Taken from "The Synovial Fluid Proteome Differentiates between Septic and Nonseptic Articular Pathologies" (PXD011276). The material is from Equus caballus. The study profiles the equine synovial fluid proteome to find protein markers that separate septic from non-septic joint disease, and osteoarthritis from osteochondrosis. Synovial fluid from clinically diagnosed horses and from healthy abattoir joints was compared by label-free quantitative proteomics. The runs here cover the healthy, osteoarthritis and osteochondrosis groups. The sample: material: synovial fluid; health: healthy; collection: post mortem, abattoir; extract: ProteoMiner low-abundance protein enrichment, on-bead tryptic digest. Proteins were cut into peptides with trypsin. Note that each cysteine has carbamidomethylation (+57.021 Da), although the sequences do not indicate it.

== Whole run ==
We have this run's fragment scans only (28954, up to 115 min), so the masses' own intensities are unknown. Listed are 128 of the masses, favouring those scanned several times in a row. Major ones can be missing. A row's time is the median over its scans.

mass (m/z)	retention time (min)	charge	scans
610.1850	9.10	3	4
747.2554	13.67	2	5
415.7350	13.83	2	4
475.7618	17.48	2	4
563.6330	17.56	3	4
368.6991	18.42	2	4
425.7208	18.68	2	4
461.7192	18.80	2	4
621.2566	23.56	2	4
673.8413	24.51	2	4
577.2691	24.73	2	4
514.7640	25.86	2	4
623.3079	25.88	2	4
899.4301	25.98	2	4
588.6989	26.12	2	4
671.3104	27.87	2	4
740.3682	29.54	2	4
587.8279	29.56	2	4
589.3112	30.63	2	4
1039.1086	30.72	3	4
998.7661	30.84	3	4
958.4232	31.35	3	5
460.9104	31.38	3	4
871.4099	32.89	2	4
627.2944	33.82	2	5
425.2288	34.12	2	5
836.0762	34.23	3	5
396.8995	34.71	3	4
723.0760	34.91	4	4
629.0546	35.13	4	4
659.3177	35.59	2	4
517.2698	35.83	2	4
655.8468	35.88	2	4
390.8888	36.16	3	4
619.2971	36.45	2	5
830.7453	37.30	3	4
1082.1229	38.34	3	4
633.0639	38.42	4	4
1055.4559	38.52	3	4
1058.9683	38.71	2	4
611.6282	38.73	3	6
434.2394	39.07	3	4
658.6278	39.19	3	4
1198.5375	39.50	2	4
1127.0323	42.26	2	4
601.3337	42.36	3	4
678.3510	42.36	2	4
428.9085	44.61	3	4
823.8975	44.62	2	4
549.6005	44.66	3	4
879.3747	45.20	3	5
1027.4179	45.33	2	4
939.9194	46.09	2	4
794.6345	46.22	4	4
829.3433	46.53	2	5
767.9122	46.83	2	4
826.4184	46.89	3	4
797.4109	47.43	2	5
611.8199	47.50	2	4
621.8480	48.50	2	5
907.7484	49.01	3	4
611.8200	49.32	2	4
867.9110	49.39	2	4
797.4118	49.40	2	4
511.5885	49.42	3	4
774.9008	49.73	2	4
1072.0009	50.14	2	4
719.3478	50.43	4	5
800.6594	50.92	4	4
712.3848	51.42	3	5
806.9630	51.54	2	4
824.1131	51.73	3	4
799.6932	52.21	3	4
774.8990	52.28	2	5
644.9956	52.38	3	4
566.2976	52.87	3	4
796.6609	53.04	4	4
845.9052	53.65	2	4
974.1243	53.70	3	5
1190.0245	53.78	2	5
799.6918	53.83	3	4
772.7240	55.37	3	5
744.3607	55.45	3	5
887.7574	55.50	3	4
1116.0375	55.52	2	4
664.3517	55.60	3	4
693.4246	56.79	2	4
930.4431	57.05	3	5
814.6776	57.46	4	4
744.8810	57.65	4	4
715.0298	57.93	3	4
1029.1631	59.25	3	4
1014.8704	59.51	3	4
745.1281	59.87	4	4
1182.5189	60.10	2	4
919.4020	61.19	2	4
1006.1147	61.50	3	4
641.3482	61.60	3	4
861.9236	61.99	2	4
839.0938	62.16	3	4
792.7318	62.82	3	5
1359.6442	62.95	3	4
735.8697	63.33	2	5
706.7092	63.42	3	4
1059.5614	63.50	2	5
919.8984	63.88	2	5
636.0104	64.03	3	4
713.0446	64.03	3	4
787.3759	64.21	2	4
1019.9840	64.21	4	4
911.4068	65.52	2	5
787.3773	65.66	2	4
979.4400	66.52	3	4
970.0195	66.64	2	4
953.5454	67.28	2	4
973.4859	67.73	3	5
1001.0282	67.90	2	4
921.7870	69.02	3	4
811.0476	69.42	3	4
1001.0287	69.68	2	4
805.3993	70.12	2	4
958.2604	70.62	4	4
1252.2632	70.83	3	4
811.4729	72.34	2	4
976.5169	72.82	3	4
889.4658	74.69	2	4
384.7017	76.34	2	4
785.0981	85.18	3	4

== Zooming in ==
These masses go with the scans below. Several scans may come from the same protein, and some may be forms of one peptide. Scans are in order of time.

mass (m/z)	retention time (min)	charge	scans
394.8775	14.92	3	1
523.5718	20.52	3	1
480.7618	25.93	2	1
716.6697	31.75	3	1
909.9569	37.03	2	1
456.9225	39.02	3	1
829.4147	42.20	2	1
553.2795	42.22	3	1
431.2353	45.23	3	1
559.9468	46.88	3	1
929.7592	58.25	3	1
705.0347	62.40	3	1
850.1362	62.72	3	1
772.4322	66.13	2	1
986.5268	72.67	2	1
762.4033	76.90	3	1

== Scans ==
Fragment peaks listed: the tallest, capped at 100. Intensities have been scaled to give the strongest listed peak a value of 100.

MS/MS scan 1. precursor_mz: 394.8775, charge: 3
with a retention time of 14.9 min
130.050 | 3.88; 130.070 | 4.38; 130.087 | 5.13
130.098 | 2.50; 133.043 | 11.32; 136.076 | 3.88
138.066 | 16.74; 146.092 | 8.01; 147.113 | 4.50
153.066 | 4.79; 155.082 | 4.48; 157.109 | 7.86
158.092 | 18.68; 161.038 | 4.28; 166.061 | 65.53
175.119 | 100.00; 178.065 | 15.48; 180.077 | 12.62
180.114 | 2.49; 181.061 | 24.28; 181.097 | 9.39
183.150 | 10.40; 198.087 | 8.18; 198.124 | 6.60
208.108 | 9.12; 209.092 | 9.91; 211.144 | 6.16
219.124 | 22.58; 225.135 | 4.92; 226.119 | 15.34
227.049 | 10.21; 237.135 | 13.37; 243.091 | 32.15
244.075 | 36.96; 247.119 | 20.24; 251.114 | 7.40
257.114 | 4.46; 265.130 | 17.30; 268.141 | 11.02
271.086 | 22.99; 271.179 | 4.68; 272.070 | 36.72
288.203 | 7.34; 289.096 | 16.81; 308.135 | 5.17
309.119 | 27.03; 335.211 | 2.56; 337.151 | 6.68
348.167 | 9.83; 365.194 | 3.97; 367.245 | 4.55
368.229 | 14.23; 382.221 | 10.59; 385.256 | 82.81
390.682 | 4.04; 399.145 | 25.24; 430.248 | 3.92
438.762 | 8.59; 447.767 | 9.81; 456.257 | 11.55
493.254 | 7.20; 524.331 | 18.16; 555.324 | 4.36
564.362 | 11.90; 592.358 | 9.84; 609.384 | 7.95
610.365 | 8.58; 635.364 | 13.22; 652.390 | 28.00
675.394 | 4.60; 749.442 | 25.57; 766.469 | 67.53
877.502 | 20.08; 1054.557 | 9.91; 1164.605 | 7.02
Proposed peptide: QCQPQRPLR
ID confidence: firm, 99%
Not ruled out: none found
From: Endosialin (CD248, A0A3Q2HA78)
Fragment ions: 175.119 y1 +R; 288.203 y2 +L; 385.256 y3 +P; 271.179 y4++ +R; 335.211 y5++ +Q; 766.469 y6 +P; 447.767 y7++ +Q; 1054.557 y8 +C; 289.096 b2 +QC; 157.109 y1-H2O; 158.092 y1-NH3; 367.245 y3-H2O; 368.229 y3-NH3; 524.331 y4-NH3; 652.390 y5-NH3; 749.442 y6-NH3; 877.502 y7-NH3; 271.086 b2-H2O; 272.070 b2-NH3; 399.145 b3-H2O; 390.682 b6-H2O++; 183.150 internal PL-CO; 198.124 internal QP-CO; 211.144 internal PL; 226.119 internal QP; 382.221 internal PQR; 592.358 internal PQRPL; 133.043 imm(C(cam))

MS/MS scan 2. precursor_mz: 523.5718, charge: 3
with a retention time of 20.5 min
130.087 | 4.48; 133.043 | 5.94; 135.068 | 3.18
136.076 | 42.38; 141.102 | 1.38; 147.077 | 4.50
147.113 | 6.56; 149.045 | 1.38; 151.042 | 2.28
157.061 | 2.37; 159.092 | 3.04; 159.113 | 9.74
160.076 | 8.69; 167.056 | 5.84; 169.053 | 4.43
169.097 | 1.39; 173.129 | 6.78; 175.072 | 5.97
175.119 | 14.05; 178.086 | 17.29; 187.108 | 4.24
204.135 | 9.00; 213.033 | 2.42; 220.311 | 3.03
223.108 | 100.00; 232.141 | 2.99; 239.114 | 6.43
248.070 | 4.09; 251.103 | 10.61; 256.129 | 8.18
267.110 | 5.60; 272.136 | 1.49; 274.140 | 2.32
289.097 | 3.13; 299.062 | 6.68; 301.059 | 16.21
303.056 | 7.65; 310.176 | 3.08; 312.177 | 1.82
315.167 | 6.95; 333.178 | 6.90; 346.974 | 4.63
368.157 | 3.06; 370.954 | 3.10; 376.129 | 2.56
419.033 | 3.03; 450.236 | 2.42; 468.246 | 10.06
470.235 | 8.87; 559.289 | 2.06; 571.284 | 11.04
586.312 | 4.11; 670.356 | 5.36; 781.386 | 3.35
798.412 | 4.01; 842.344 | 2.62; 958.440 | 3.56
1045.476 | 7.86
Proposed peptide: SYSSVSCQVTHQ(deam)GK
ID confidence: firm, 99%
Not ruled out: none found
From: Immmunoglobulin lambda light chain variable region (IGL, A0A0A1E493)
Fragment ions: 147.113 y1 +K; 204.135 y2 +G; 333.178 y3 +Q(deam); 470.235 y4 +H; 571.284 y5 +T; 670.356 y6 +V; 798.412 y7 +Q; 958.440 y8 +C; 1045.476 y9 +S; 251.103 b2 +SY; 130.087 y1-NH3; 187.108 y2-NH3; 315.167 y3-H2O; 781.386 y7-NH3; 223.108 a2; 147.077 internal SS-CO; 157.061 internal SS-H2O; 175.072 internal SS; 239.114 internal TH; 248.070 internal SC; 256.129 internal SSV-H2O; 267.110 internal HQ(deam); 274.140 internal SSV; 289.097 internal CQ; 368.157 internal THQ(deam); 376.129 internal SCQ; 133.043 imm(C(cam)); 136.076 imm(Y)

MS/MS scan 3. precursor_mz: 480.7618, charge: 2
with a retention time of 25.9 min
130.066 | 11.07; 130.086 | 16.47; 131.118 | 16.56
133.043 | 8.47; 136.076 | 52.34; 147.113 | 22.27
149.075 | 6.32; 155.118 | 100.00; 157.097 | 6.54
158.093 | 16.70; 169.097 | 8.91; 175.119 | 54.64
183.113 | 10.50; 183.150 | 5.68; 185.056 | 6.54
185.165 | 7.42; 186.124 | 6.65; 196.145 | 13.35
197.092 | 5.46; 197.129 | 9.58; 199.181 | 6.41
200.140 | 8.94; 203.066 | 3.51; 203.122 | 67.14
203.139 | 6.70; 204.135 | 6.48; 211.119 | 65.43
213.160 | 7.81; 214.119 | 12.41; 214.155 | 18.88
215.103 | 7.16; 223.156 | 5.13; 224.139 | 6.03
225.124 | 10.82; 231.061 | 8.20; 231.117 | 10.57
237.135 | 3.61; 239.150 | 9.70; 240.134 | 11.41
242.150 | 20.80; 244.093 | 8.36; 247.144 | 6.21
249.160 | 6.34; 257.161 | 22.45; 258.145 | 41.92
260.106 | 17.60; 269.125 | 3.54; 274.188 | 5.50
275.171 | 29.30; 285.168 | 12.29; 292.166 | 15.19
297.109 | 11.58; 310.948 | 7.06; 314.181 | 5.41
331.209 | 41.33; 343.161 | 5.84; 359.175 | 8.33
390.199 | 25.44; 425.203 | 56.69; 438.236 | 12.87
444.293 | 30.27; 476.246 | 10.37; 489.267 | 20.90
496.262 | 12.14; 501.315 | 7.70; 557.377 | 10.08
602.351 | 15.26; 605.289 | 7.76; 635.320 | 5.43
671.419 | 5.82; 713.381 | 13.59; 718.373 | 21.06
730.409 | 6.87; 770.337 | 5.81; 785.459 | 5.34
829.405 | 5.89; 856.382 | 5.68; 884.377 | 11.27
Proposed peptide: VMQIVDQK
ID confidence: firm, 99%
Not ruled out: none found
From: Acid ceramidase (LOC111770943, A0A3Q2HHA1)
Fragment ions: 147.113 y1 +K; 275.171 y2 +Q; 390.199 y3 +D; 489.267 y4 +V; 602.351 y5 +I; 730.409 y6 +Q; 231.117 b2 +VM; 359.175 b3 +Q; 130.086 y1-NH3; 257.161 y2-H2O; 258.145 y2-NH3; 713.381 y6-NH3; 203.122 a2; 343.161 internal VDQ

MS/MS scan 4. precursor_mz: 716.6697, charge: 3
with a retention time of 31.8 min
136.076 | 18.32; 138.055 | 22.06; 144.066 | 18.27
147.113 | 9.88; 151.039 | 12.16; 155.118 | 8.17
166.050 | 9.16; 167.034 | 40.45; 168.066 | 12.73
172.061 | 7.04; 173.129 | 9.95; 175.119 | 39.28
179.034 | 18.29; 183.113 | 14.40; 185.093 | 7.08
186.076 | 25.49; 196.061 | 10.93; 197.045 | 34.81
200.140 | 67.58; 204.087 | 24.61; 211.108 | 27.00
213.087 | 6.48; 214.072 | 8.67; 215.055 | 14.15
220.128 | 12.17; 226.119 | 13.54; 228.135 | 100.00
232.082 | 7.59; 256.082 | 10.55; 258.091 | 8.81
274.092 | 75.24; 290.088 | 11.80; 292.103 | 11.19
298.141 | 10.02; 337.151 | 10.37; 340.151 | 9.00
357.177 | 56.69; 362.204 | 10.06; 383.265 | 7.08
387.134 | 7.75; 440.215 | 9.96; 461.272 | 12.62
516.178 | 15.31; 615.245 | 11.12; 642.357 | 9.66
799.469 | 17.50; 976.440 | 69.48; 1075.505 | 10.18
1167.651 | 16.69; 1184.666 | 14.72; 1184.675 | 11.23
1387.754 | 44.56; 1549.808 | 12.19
Proposed peptide: unassigned

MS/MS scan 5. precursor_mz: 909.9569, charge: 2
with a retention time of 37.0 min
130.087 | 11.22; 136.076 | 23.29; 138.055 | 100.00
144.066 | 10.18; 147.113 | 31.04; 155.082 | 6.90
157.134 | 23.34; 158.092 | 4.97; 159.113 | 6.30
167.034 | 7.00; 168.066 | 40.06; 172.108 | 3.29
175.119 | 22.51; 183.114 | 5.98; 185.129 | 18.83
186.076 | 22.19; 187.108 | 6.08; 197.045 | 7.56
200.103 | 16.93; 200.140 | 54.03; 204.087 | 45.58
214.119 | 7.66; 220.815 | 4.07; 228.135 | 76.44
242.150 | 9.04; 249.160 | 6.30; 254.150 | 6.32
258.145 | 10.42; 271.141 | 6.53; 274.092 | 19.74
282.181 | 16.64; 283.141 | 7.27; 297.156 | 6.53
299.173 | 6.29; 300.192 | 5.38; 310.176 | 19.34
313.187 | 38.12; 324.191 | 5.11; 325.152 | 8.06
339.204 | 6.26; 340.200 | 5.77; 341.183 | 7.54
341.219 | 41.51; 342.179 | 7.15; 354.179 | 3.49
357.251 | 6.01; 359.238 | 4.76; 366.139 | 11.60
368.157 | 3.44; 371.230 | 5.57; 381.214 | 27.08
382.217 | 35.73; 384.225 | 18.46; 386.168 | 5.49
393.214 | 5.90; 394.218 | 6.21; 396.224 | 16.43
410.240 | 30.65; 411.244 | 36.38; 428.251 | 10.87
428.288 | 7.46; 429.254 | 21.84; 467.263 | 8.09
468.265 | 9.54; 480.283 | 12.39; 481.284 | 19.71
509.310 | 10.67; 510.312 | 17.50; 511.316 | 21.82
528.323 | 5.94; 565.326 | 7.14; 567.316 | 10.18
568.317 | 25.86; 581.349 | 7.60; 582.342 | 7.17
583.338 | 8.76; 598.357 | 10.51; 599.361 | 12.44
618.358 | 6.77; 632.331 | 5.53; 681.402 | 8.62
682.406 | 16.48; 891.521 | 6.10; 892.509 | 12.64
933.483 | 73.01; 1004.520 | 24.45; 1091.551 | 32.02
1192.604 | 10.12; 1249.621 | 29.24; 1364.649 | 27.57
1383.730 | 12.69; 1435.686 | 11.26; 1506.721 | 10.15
Proposed peptide: ALQAADGTSAPSMTSAALR
ID confidence: firm, 99%
Not ruled out: none found
From: NADP-dependent oxidoreductase domain-containing protein (F7C0U4)
Fragment ions: 175.119 y1 +R; 359.238 y3 +AL; 618.358 y6 +TSA; 933.483 y9 +PSM; 1004.520 y10 +A; 1091.551 y11 +S; 1192.604 y12 +T; 1249.621 y13 +G; 1364.649 y14 +D; 1435.686 y15 +A; 1506.721 y16 +A; 185.129 b2 +AL; 313.187 b3 +Q; 384.225 b4 +A; 158.092 y1-NH3; 157.134 a2; 271.141 internal QAA; 386.168 internal QAAD

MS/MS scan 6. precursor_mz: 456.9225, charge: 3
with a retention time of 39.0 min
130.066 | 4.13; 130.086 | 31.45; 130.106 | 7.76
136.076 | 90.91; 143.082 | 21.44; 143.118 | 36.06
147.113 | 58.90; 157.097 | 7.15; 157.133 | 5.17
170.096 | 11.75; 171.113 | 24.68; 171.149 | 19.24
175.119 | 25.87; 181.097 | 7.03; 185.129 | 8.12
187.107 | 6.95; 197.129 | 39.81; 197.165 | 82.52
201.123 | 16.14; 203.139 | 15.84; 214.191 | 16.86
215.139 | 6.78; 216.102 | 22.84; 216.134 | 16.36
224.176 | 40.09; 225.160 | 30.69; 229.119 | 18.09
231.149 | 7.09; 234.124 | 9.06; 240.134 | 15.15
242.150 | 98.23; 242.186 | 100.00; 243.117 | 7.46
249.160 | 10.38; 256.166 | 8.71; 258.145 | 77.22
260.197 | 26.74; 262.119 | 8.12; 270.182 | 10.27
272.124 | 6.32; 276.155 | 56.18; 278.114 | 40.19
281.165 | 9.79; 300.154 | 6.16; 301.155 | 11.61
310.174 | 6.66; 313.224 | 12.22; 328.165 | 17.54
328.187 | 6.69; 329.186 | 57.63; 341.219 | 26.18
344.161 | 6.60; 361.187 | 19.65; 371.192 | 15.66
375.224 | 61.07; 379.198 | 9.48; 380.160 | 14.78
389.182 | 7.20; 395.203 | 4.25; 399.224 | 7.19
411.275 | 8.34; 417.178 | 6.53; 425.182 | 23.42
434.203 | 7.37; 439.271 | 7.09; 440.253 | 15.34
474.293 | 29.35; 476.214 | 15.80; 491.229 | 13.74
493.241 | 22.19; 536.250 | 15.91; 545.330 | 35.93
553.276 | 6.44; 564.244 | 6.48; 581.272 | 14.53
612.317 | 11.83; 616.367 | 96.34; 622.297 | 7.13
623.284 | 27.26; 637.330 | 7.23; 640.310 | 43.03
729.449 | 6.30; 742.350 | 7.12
Proposed peptide: SKYNFIAAVVEK
ID confidence: firm, 99%
Not ruled out: none found
From: HtrA serine peptidase 4 (HTRA4, F6QQ32)
Fragment ions: 147.113 y1 +K; 276.155 y2 +E; 375.224 y3 +V; 474.293 y4 +V; 545.330 y5 +A; 616.367 y6 +A; 729.449 y7 +I; 216.134 b2 +SK; 379.198 b3 +Y; 493.241 b4 +N; 640.310 b5 +F; 130.086 y1-NH3; 258.145 y2-H2O; 361.187 b3-H2O; 181.097 b3-H2O++; 476.214 b4-NH3; 622.297 b5-H2O; 623.284 b5-NH3; 612.317 a5; 242.150 internal AAV; 256.166 internal IAA; 270.182 internal AVV; 310.174 internal VVE-H2O; 328.187 internal VVE; 341.219 internal AAVV; 399.224 internal AVVE; 425.182 internal YNF; 553.276 internal KYNF; 136.076 imm(Y)

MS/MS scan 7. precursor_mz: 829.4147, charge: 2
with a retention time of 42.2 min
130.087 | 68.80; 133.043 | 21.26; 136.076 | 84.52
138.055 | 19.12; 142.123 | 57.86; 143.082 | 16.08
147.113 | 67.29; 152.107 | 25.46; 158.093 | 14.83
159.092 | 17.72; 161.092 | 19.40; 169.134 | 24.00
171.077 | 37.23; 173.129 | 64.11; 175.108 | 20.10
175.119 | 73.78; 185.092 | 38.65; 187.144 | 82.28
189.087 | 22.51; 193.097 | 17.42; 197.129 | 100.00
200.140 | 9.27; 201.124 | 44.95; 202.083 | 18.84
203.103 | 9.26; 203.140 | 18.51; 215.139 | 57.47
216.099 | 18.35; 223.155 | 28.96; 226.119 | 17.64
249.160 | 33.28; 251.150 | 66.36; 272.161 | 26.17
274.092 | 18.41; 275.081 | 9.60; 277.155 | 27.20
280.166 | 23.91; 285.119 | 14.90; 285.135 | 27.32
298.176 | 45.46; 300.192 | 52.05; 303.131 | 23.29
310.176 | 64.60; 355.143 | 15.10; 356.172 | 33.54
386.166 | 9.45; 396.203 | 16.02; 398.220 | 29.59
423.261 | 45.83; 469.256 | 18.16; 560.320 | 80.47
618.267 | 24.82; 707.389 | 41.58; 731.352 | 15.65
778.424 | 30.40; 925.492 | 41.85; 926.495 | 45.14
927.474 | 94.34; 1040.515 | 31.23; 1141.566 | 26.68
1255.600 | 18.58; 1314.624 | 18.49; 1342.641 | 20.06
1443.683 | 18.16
Proposed peptide: LTTSNTDFAFHLYK
ID confidence: firm, 99%
Not ruled out: none found
From: Serpin family A member 3 (SERPINA3, F6ZLR1)
Fragment ions: 147.113 y1 +K; 310.176 y2 +Y; 423.261 y3 +L; 560.320 y4 +H; 707.389 y5 +F; 778.424 y6 +A; 925.492 y7 +F; 1040.515 y8 +D; 1141.566 y9 +T; 1255.600 y10 +N; 1342.641 y11 +S; 1443.683 y12 +T; 215.139 b2 +LT; 130.087 y1-NH3; 197.129 b2-H2O; 298.176 b3-H2O; 187.144 a2; 161.092 internal TS-CO; 171.077 internal TS-H2O; 175.108 internal TT-CO; 185.092 internal TT-H2O; 189.087 internal TS; 202.083 internal SN; 203.103 internal TT; 216.099 internal NT; 223.155 internal HL-CO; 249.160 internal LY-CO; 251.150 internal HL; 277.155 internal LY; 285.119 internal TSN-H2O; 285.135 internal FH; 303.131 internal TSN; 356.172 internal AFH; 398.220 internal FHL; 469.256 internal AFHL; 136.076 imm(Y); 926.495 y7 iso1

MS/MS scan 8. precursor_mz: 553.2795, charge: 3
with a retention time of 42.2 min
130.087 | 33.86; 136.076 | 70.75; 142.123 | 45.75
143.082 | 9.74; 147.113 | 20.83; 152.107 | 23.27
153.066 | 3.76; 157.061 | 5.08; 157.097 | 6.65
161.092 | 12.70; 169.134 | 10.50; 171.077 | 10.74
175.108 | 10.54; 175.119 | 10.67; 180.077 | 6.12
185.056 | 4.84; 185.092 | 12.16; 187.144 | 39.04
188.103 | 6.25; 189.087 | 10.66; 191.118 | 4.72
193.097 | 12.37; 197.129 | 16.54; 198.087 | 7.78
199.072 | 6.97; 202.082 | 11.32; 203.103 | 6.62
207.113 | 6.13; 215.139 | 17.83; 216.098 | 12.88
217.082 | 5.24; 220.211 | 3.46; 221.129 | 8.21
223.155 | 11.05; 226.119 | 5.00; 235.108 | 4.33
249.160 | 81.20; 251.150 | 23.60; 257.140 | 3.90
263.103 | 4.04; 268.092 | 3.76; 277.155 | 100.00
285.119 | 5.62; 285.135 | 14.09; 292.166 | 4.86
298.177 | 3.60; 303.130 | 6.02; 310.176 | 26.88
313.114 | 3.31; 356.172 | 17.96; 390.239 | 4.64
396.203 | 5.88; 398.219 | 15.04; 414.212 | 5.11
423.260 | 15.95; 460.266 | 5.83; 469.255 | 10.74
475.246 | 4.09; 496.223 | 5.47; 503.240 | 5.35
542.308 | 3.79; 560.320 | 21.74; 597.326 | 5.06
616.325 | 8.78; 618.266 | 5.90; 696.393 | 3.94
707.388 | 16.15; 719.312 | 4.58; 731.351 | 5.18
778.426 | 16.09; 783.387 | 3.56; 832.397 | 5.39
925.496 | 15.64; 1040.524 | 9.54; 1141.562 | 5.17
The same neutral mass as scan 7, in a different charge state and at about the same time. The peaks in common include that scan's y2, y3, y4, y5, y6, y7, y8 and y9.
Proposed peptide: LTTSNTDFAFHLYK
ID confidence: firm, 99%
Not ruled out: none found
From: Serpin family A member 3 (SERPINA3, F6ZLR1)
Fragment ions: 147.113 y1 +K; 310.176 y2 +Y; 423.260 y3 +L; 560.320 y4 +H; 707.388 y5 +F; 778.426 y6 +A; 925.496 y7 +F; 1040.524 y8 +D; 1141.562 y9 +T; 215.139 b2 +LT; 130.087 y1-NH3; 292.166 y2-H2O; 542.308 y4-H2O; 197.129 b2-H2O; 298.177 b3-H2O; 187.144 a2; 285.119 internal TSN-H2O; 303.130 internal TSN; 356.172 internal AFH; 398.219 internal FHL; 414.212 internal HLY; 469.255 internal AFHL; 503.240 internal FAFH; 136.076 imm(Y)

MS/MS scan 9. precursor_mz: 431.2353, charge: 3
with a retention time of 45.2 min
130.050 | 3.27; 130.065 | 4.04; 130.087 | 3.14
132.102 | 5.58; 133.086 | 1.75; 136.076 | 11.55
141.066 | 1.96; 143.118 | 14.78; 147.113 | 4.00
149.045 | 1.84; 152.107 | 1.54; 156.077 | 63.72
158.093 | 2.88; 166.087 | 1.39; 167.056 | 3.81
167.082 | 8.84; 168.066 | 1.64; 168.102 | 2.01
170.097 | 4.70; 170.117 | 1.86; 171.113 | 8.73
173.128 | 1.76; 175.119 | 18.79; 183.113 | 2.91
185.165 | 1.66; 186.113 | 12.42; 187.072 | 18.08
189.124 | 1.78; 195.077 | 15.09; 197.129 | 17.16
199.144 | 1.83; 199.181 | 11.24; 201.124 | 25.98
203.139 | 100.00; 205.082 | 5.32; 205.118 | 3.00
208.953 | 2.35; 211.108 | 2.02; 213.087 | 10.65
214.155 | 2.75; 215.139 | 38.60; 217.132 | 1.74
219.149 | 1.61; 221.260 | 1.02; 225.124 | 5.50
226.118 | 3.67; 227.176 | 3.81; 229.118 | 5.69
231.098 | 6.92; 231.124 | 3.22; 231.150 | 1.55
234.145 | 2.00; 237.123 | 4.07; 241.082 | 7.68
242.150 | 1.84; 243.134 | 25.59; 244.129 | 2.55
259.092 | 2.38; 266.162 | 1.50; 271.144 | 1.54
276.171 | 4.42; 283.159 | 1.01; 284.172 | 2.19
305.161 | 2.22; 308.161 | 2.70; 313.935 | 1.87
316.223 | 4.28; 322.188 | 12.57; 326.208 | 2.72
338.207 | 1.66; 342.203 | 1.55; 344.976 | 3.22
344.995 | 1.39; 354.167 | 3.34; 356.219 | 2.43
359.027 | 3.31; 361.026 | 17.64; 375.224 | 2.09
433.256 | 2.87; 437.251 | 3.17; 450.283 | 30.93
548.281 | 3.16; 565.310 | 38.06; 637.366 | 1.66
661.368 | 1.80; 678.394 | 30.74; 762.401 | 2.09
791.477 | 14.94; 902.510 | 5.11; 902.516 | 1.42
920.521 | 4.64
Proposed peptide: EELELLDKFR
ID confidence: firm, 99%
Not ruled out: none found
From: Serpin family A member 3 (SERPINA3, F6ZLR1)
Fragment ions: 175.119 y1 +R; 322.188 y2 +F; 450.283 y3 +K; 565.310 y4 +D; 283.159 y4++; 678.394 y5 +L; 791.477 y6 +L; 920.521 y7 +E; 259.092 b2 +EE; 158.093 y1-NH3; 305.161 y2-NH3; 433.256 y3-NH3; 217.132 y3-NH3++; 548.281 y4-NH3; 661.368 y5-NH3; 902.510 y7-H2O; 241.082 b2-H2O; 354.167 b3-H2O; 231.098 a2; 338.207 internal LEL-H2O; 342.203 internal LLD; 356.219 internal LEL

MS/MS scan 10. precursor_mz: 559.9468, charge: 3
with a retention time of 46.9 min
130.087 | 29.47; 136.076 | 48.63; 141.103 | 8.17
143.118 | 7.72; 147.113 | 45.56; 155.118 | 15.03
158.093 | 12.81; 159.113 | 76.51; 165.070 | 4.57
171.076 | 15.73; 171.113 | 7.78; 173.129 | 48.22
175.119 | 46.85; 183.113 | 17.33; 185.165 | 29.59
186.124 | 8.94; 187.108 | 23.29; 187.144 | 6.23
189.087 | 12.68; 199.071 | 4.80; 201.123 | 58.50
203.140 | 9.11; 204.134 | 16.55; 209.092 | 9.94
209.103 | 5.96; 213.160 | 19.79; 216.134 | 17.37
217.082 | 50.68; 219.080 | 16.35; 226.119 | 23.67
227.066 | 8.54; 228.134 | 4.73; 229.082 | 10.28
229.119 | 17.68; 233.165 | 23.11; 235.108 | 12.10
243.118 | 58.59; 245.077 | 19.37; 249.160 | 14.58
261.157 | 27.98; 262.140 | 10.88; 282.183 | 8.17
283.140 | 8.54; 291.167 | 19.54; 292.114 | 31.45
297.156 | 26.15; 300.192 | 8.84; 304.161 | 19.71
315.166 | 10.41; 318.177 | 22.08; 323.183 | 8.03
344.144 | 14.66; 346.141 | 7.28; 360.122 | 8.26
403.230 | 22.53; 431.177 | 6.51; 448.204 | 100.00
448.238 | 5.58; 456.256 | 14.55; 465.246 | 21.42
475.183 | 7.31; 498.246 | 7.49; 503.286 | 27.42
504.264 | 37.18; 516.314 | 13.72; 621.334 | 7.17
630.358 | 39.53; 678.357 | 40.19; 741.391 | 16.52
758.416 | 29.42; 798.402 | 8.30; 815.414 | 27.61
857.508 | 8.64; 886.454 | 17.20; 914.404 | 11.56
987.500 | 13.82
Proposed peptide: LSVEDFTAHGGVFGNK
ID confidence: firm, 99%
Not ruled out: none found
From: ATPase H+ transporting accessory protein 1 (ATP6AP1, F7DG10)
Fragment ions: 147.113 y1 +K; 261.157 y2 +N; 318.177 y3 +G; 465.246 y4 +F; 621.334 y6 +GV; 678.357 y7 +G; 815.414 y8 +H; 886.454 y9 +A; 987.500 y10 +T; 201.123 b2 +LS; 300.192 b3 +V; 130.087 y1-NH3; 183.113 b2-H2O; 282.183 b3-H2O; 173.129 a2; 344.144 internal VED; 431.177 internal SVED

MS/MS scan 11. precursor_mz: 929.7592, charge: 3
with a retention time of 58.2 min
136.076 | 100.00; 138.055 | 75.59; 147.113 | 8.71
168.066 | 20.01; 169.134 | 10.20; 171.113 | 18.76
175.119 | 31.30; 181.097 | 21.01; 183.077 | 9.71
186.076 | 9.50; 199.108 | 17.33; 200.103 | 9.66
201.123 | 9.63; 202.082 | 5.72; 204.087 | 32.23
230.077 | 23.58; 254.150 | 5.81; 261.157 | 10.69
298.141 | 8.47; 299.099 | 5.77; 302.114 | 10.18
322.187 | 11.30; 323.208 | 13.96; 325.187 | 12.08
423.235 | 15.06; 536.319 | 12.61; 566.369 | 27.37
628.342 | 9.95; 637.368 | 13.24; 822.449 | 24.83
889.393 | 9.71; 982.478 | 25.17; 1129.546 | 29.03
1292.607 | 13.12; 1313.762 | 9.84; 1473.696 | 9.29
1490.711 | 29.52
Proposed peptide: NDSESSGVLYSSAPTYFCGQTLTFR
ID confidence: firm, 99%
Not ruled out: none found
From: Cytokine receptor-like factor 3 (CRLF3, F7E2C7)
Fragment ions: 175.119 y1 +R; 322.187 y2 +F; 423.235 y3 +T; 536.319 y4 +L; 637.368 y5 +T; 822.449 y7 +GQ; 982.478 y8 +C; 1129.546 y9 +F; 1292.607 y10 +Y; 1490.711 y12 +PT; 230.077 b2 +ND; 889.393 b9; 1473.696 y12-NH3; 299.099 b3-H2O; 202.082 a2; 171.113 internal PT-CO; 181.097 internal PT-H2O; 199.108 internal PT; 136.076 imm(Y)

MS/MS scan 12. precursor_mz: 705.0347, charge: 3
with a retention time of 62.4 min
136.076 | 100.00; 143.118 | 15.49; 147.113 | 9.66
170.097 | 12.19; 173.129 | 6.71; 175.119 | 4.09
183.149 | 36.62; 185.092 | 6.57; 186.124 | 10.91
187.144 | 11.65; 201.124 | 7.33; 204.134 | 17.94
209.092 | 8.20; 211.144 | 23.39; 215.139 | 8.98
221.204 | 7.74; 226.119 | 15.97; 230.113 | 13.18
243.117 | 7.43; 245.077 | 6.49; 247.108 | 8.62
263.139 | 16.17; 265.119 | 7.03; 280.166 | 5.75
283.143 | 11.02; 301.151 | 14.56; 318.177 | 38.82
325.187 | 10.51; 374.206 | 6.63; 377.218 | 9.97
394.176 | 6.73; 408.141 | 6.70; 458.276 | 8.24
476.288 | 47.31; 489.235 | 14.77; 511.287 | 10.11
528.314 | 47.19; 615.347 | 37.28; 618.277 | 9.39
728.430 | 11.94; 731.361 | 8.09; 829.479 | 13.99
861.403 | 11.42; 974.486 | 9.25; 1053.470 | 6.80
Proposed peptide: DKPIYDELFYTLSPINGK
ID confidence: firm, 99%
Not ruled out: none found
From: EH domain containing 4 (EHD4, F6SZJ2)
Fragment ions: 147.113 y1 +K; 204.134 y2 +G; 318.177 y3 +N; 528.314 y5 +PI; 615.347 y6 +S; 728.430 y7 +L; 829.479 y8 +T; 861.403 b7; 974.486 b8 +L; 186.124 y2-H2O; 301.151 y3-NH3; 511.287 y5-NH3; 226.119 b2-H2O; 173.129 internal LS-CO; 183.149 internal PI-CO; 185.092 internal SP; 187.144 internal TL-CO; 201.124 internal LS; 211.144 internal PI; 215.139 internal TL; 245.077 internal DE; 247.108 internal YT-H2O; 265.119 internal YT; 325.187 internal PIN; 374.206 internal PIY; 408.141 internal YDE; 489.235 internal PIYD; 618.277 internal PIYDE; 731.361 internal PIYDEL; 136.076 imm(Y)

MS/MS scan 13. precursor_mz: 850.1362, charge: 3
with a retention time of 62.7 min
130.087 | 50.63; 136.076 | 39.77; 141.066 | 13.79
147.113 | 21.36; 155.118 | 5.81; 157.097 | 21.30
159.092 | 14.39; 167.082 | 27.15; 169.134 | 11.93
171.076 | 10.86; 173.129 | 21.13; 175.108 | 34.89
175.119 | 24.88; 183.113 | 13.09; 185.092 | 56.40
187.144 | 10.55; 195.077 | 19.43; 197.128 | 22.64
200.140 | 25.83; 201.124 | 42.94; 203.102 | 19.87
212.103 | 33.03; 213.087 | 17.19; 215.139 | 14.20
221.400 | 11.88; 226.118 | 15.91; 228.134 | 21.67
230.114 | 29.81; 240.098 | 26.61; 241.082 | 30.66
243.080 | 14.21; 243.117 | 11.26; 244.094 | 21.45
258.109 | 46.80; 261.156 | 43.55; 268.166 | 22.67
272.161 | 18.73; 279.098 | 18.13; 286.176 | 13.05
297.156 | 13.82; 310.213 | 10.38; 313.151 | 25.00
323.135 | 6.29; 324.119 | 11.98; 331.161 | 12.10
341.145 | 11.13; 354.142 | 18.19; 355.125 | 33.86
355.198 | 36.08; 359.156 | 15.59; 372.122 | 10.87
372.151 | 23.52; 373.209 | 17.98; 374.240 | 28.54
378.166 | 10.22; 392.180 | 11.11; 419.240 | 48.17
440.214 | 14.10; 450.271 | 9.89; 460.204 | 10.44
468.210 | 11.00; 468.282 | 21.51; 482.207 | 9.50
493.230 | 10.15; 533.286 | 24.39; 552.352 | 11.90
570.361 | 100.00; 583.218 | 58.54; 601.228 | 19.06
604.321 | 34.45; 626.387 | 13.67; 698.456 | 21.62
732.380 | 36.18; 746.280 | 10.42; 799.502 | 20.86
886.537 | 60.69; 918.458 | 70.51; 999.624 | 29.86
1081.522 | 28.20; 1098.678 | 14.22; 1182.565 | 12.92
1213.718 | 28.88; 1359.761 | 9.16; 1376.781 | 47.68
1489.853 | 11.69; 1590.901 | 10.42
Proposed peptide: TTQENISLATIYDVLSTKPVLNK
ID confidence: firm, 99%
Not ruled out: none found
From: Acid ceramidase (LOC111770943, A0A3Q2HHA1)
Fragment ions: 147.113 y1 +K; 261.156 y2 +N; 374.240 y3 +L; 570.361 y5 +PV; 698.456 y6 +K; 799.502 y7 +T; 886.537 y8 +S; 999.624 y9 +L; 1098.678 y10 +V; 1213.718 y11 +D; 1376.781 y12 +Y; 1489.853 y13 +I; 1590.901 y14 +T; 203.102 b2 +TT; 331.161 b3 +Q; 460.204 b4 +E; 130.087 y1-NH3; 1359.761 y12-NH3; 185.092 b2-H2O; 313.151 b3-H2O; 175.108 a2; 268.166 internal LAT-H2O; 272.161 internal SLA; 286.176 internal LAT; 310.213 internal PVL; 341.145 internal TQE-H2O; 354.142 internal QEN-H2O; 359.156 internal TQE; 372.151 internal QEN; 373.209 internal SLAT; 378.166 internal YDV; 392.180 internal IYD; 493.230 internal TIYD; 136.076 imm(Y)

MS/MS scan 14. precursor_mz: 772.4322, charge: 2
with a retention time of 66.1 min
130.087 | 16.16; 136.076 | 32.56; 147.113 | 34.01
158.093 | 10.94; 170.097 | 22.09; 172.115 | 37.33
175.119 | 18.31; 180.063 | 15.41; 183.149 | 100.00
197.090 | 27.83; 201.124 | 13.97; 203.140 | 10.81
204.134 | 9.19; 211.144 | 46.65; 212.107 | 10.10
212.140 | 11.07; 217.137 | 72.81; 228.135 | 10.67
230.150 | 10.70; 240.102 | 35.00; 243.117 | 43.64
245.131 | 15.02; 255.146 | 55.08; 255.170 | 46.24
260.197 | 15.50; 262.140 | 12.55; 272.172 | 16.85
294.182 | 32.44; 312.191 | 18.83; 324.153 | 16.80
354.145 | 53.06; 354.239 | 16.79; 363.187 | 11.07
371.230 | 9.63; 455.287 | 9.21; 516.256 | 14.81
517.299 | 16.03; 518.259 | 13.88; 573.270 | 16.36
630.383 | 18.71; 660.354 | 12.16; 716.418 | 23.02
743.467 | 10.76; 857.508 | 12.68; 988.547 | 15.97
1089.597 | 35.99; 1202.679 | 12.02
Proposed peptide: MLPLTMNLLQELK
ID confidence: firm, 99%
Not ruled out: none found
From: HtrA serine peptidase 4 (HTRA4, F6QQ32)
Fragment ions: 147.113 y1 +K; 260.197 y2 +L; 517.299 y4 +QE; 630.383 y5 +L; 743.467 y6 +L; 857.508 y7 +N; 988.547 y8 +M; 1089.597 y9 +T; 1202.679 y10 +L; 245.131 b2 +ML; 130.087 y1-NH3; 371.230 y3-H2O; 217.137 a2; 294.182 internal PLT-H2O; 312.191 internal PLT

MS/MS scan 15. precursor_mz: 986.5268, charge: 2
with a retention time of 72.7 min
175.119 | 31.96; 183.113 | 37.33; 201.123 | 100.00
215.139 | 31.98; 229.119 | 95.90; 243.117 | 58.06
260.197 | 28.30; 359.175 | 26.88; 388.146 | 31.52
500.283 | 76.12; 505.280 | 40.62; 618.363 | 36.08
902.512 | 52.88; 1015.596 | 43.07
Proposed peptide: EVLTGNDEVIGQVLNMLK
ID confidence: good, 90%
Not ruled out: none found
From: ATPase H+ transporting accessory protein 1 (ATP6AP1, F7DG10)
Fragment ions: 260.197 y2 +LK; 505.280 y4 +NM; 618.363 y5 +L; 902.512 y8 +GQV; 1015.596 y9 +I; 229.119 b2 +EV; 201.123 a2; 215.139 internal LT; 359.175 internal LNM; 388.146 internal TGND

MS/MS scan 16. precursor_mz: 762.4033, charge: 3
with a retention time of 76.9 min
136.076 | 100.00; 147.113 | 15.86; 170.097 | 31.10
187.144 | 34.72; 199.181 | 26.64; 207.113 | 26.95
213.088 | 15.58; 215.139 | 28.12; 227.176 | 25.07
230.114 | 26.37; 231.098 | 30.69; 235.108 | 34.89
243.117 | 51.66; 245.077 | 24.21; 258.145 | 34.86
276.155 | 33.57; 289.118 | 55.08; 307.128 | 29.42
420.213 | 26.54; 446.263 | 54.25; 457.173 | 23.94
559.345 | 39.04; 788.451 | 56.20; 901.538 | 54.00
Proposed peptide: FSISSNYELETILTQLGIEK
ID confidence: good, 90%
Not ruled out: none found
From: Serpin family A member 3 (SERPINA3, F6ZLR1)
Fragment ions: 147.113 y1 +K; 276.155 y2 +E; 446.263 y4 +GI; 559.345 y5 +L; 788.451 y7 +TQ; 901.538 y8 +L; 235.108 b2 +FS; 258.145 y2-H2O; 207.113 a2; 187.144 internal TI-CO; 199.181 internal IL-CO; 213.088 internal ET-H2O; 215.139 internal TI; 227.176 internal IL; 230.114 internal TQ; 231.098 internal ET; 136.076 imm(Y)

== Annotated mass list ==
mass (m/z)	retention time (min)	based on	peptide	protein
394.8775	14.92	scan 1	QCQPQRPLR	CD248
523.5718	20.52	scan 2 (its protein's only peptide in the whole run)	SYSSVSCQVTHQ(deam)GK	IGL (rests on one peptide)
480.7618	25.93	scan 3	VMQIVDQK	Acid ceramidase (A0A3Q2HHA1)
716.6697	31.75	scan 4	not assigned	-
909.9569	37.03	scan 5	ALQAADGTSAPSMTSAALR	NADP-dependent oxidoreductase domain-containing protein (F7C0U4)
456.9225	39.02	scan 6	SKYNFIAAVVEK	HTRA4
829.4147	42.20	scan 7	LTTSNTDFAFHLYK	SERPINA3
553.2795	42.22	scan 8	LTTSNTDFAFHLYK	SERPINA3
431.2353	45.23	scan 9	EELELLDKFR	SERPINA3
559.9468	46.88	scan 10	LSVEDFTAHGGVFGNK	ATP6AP1
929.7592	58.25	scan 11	NDSESSGVLYSSAPTYFCGQTLTFR	CRLF3
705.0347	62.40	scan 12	DKPIYDELFYTLSPINGK	EHD4
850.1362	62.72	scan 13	TTQENISLATIYDVLSTKPVLNK	Acid ceramidase (A0A3Q2HHA1)
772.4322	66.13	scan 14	MLPLTMNLLQELK	HTRA4
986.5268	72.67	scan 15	EVLTGNDEVIGQVLNMLK	ATP6AP1
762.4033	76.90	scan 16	FSISSNYELETILTQLGIEK	SERPINA3

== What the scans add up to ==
- Scans 3 and 13: 2 peptides of Acid ceramidase (LOC111770943, A0A3Q2HHA1). These scans cover residues 93-100 and 344-366 of its 398 residues.
- Scans 6 and 14: 2 peptides of HtrA serine peptidase 4 (HTRA4, F6QQ32). These scans cover residues 170-181 and 390-402 of its 482 residues.
- Scans 7, 8, 9 and 16: 3 peptides of Serpin family A member 3 (SERPINA3, F6ZLR1). These scans cover residues 99-112, 195-204 and 366-385 of its 474 residues.
- Scans 10 and 15: 2 peptides of ATPase H+ transporting accessory protein 1 (ATP6AP1, F7DG10). These scans cover residues 93-108 and 190-207 of its 476 residues.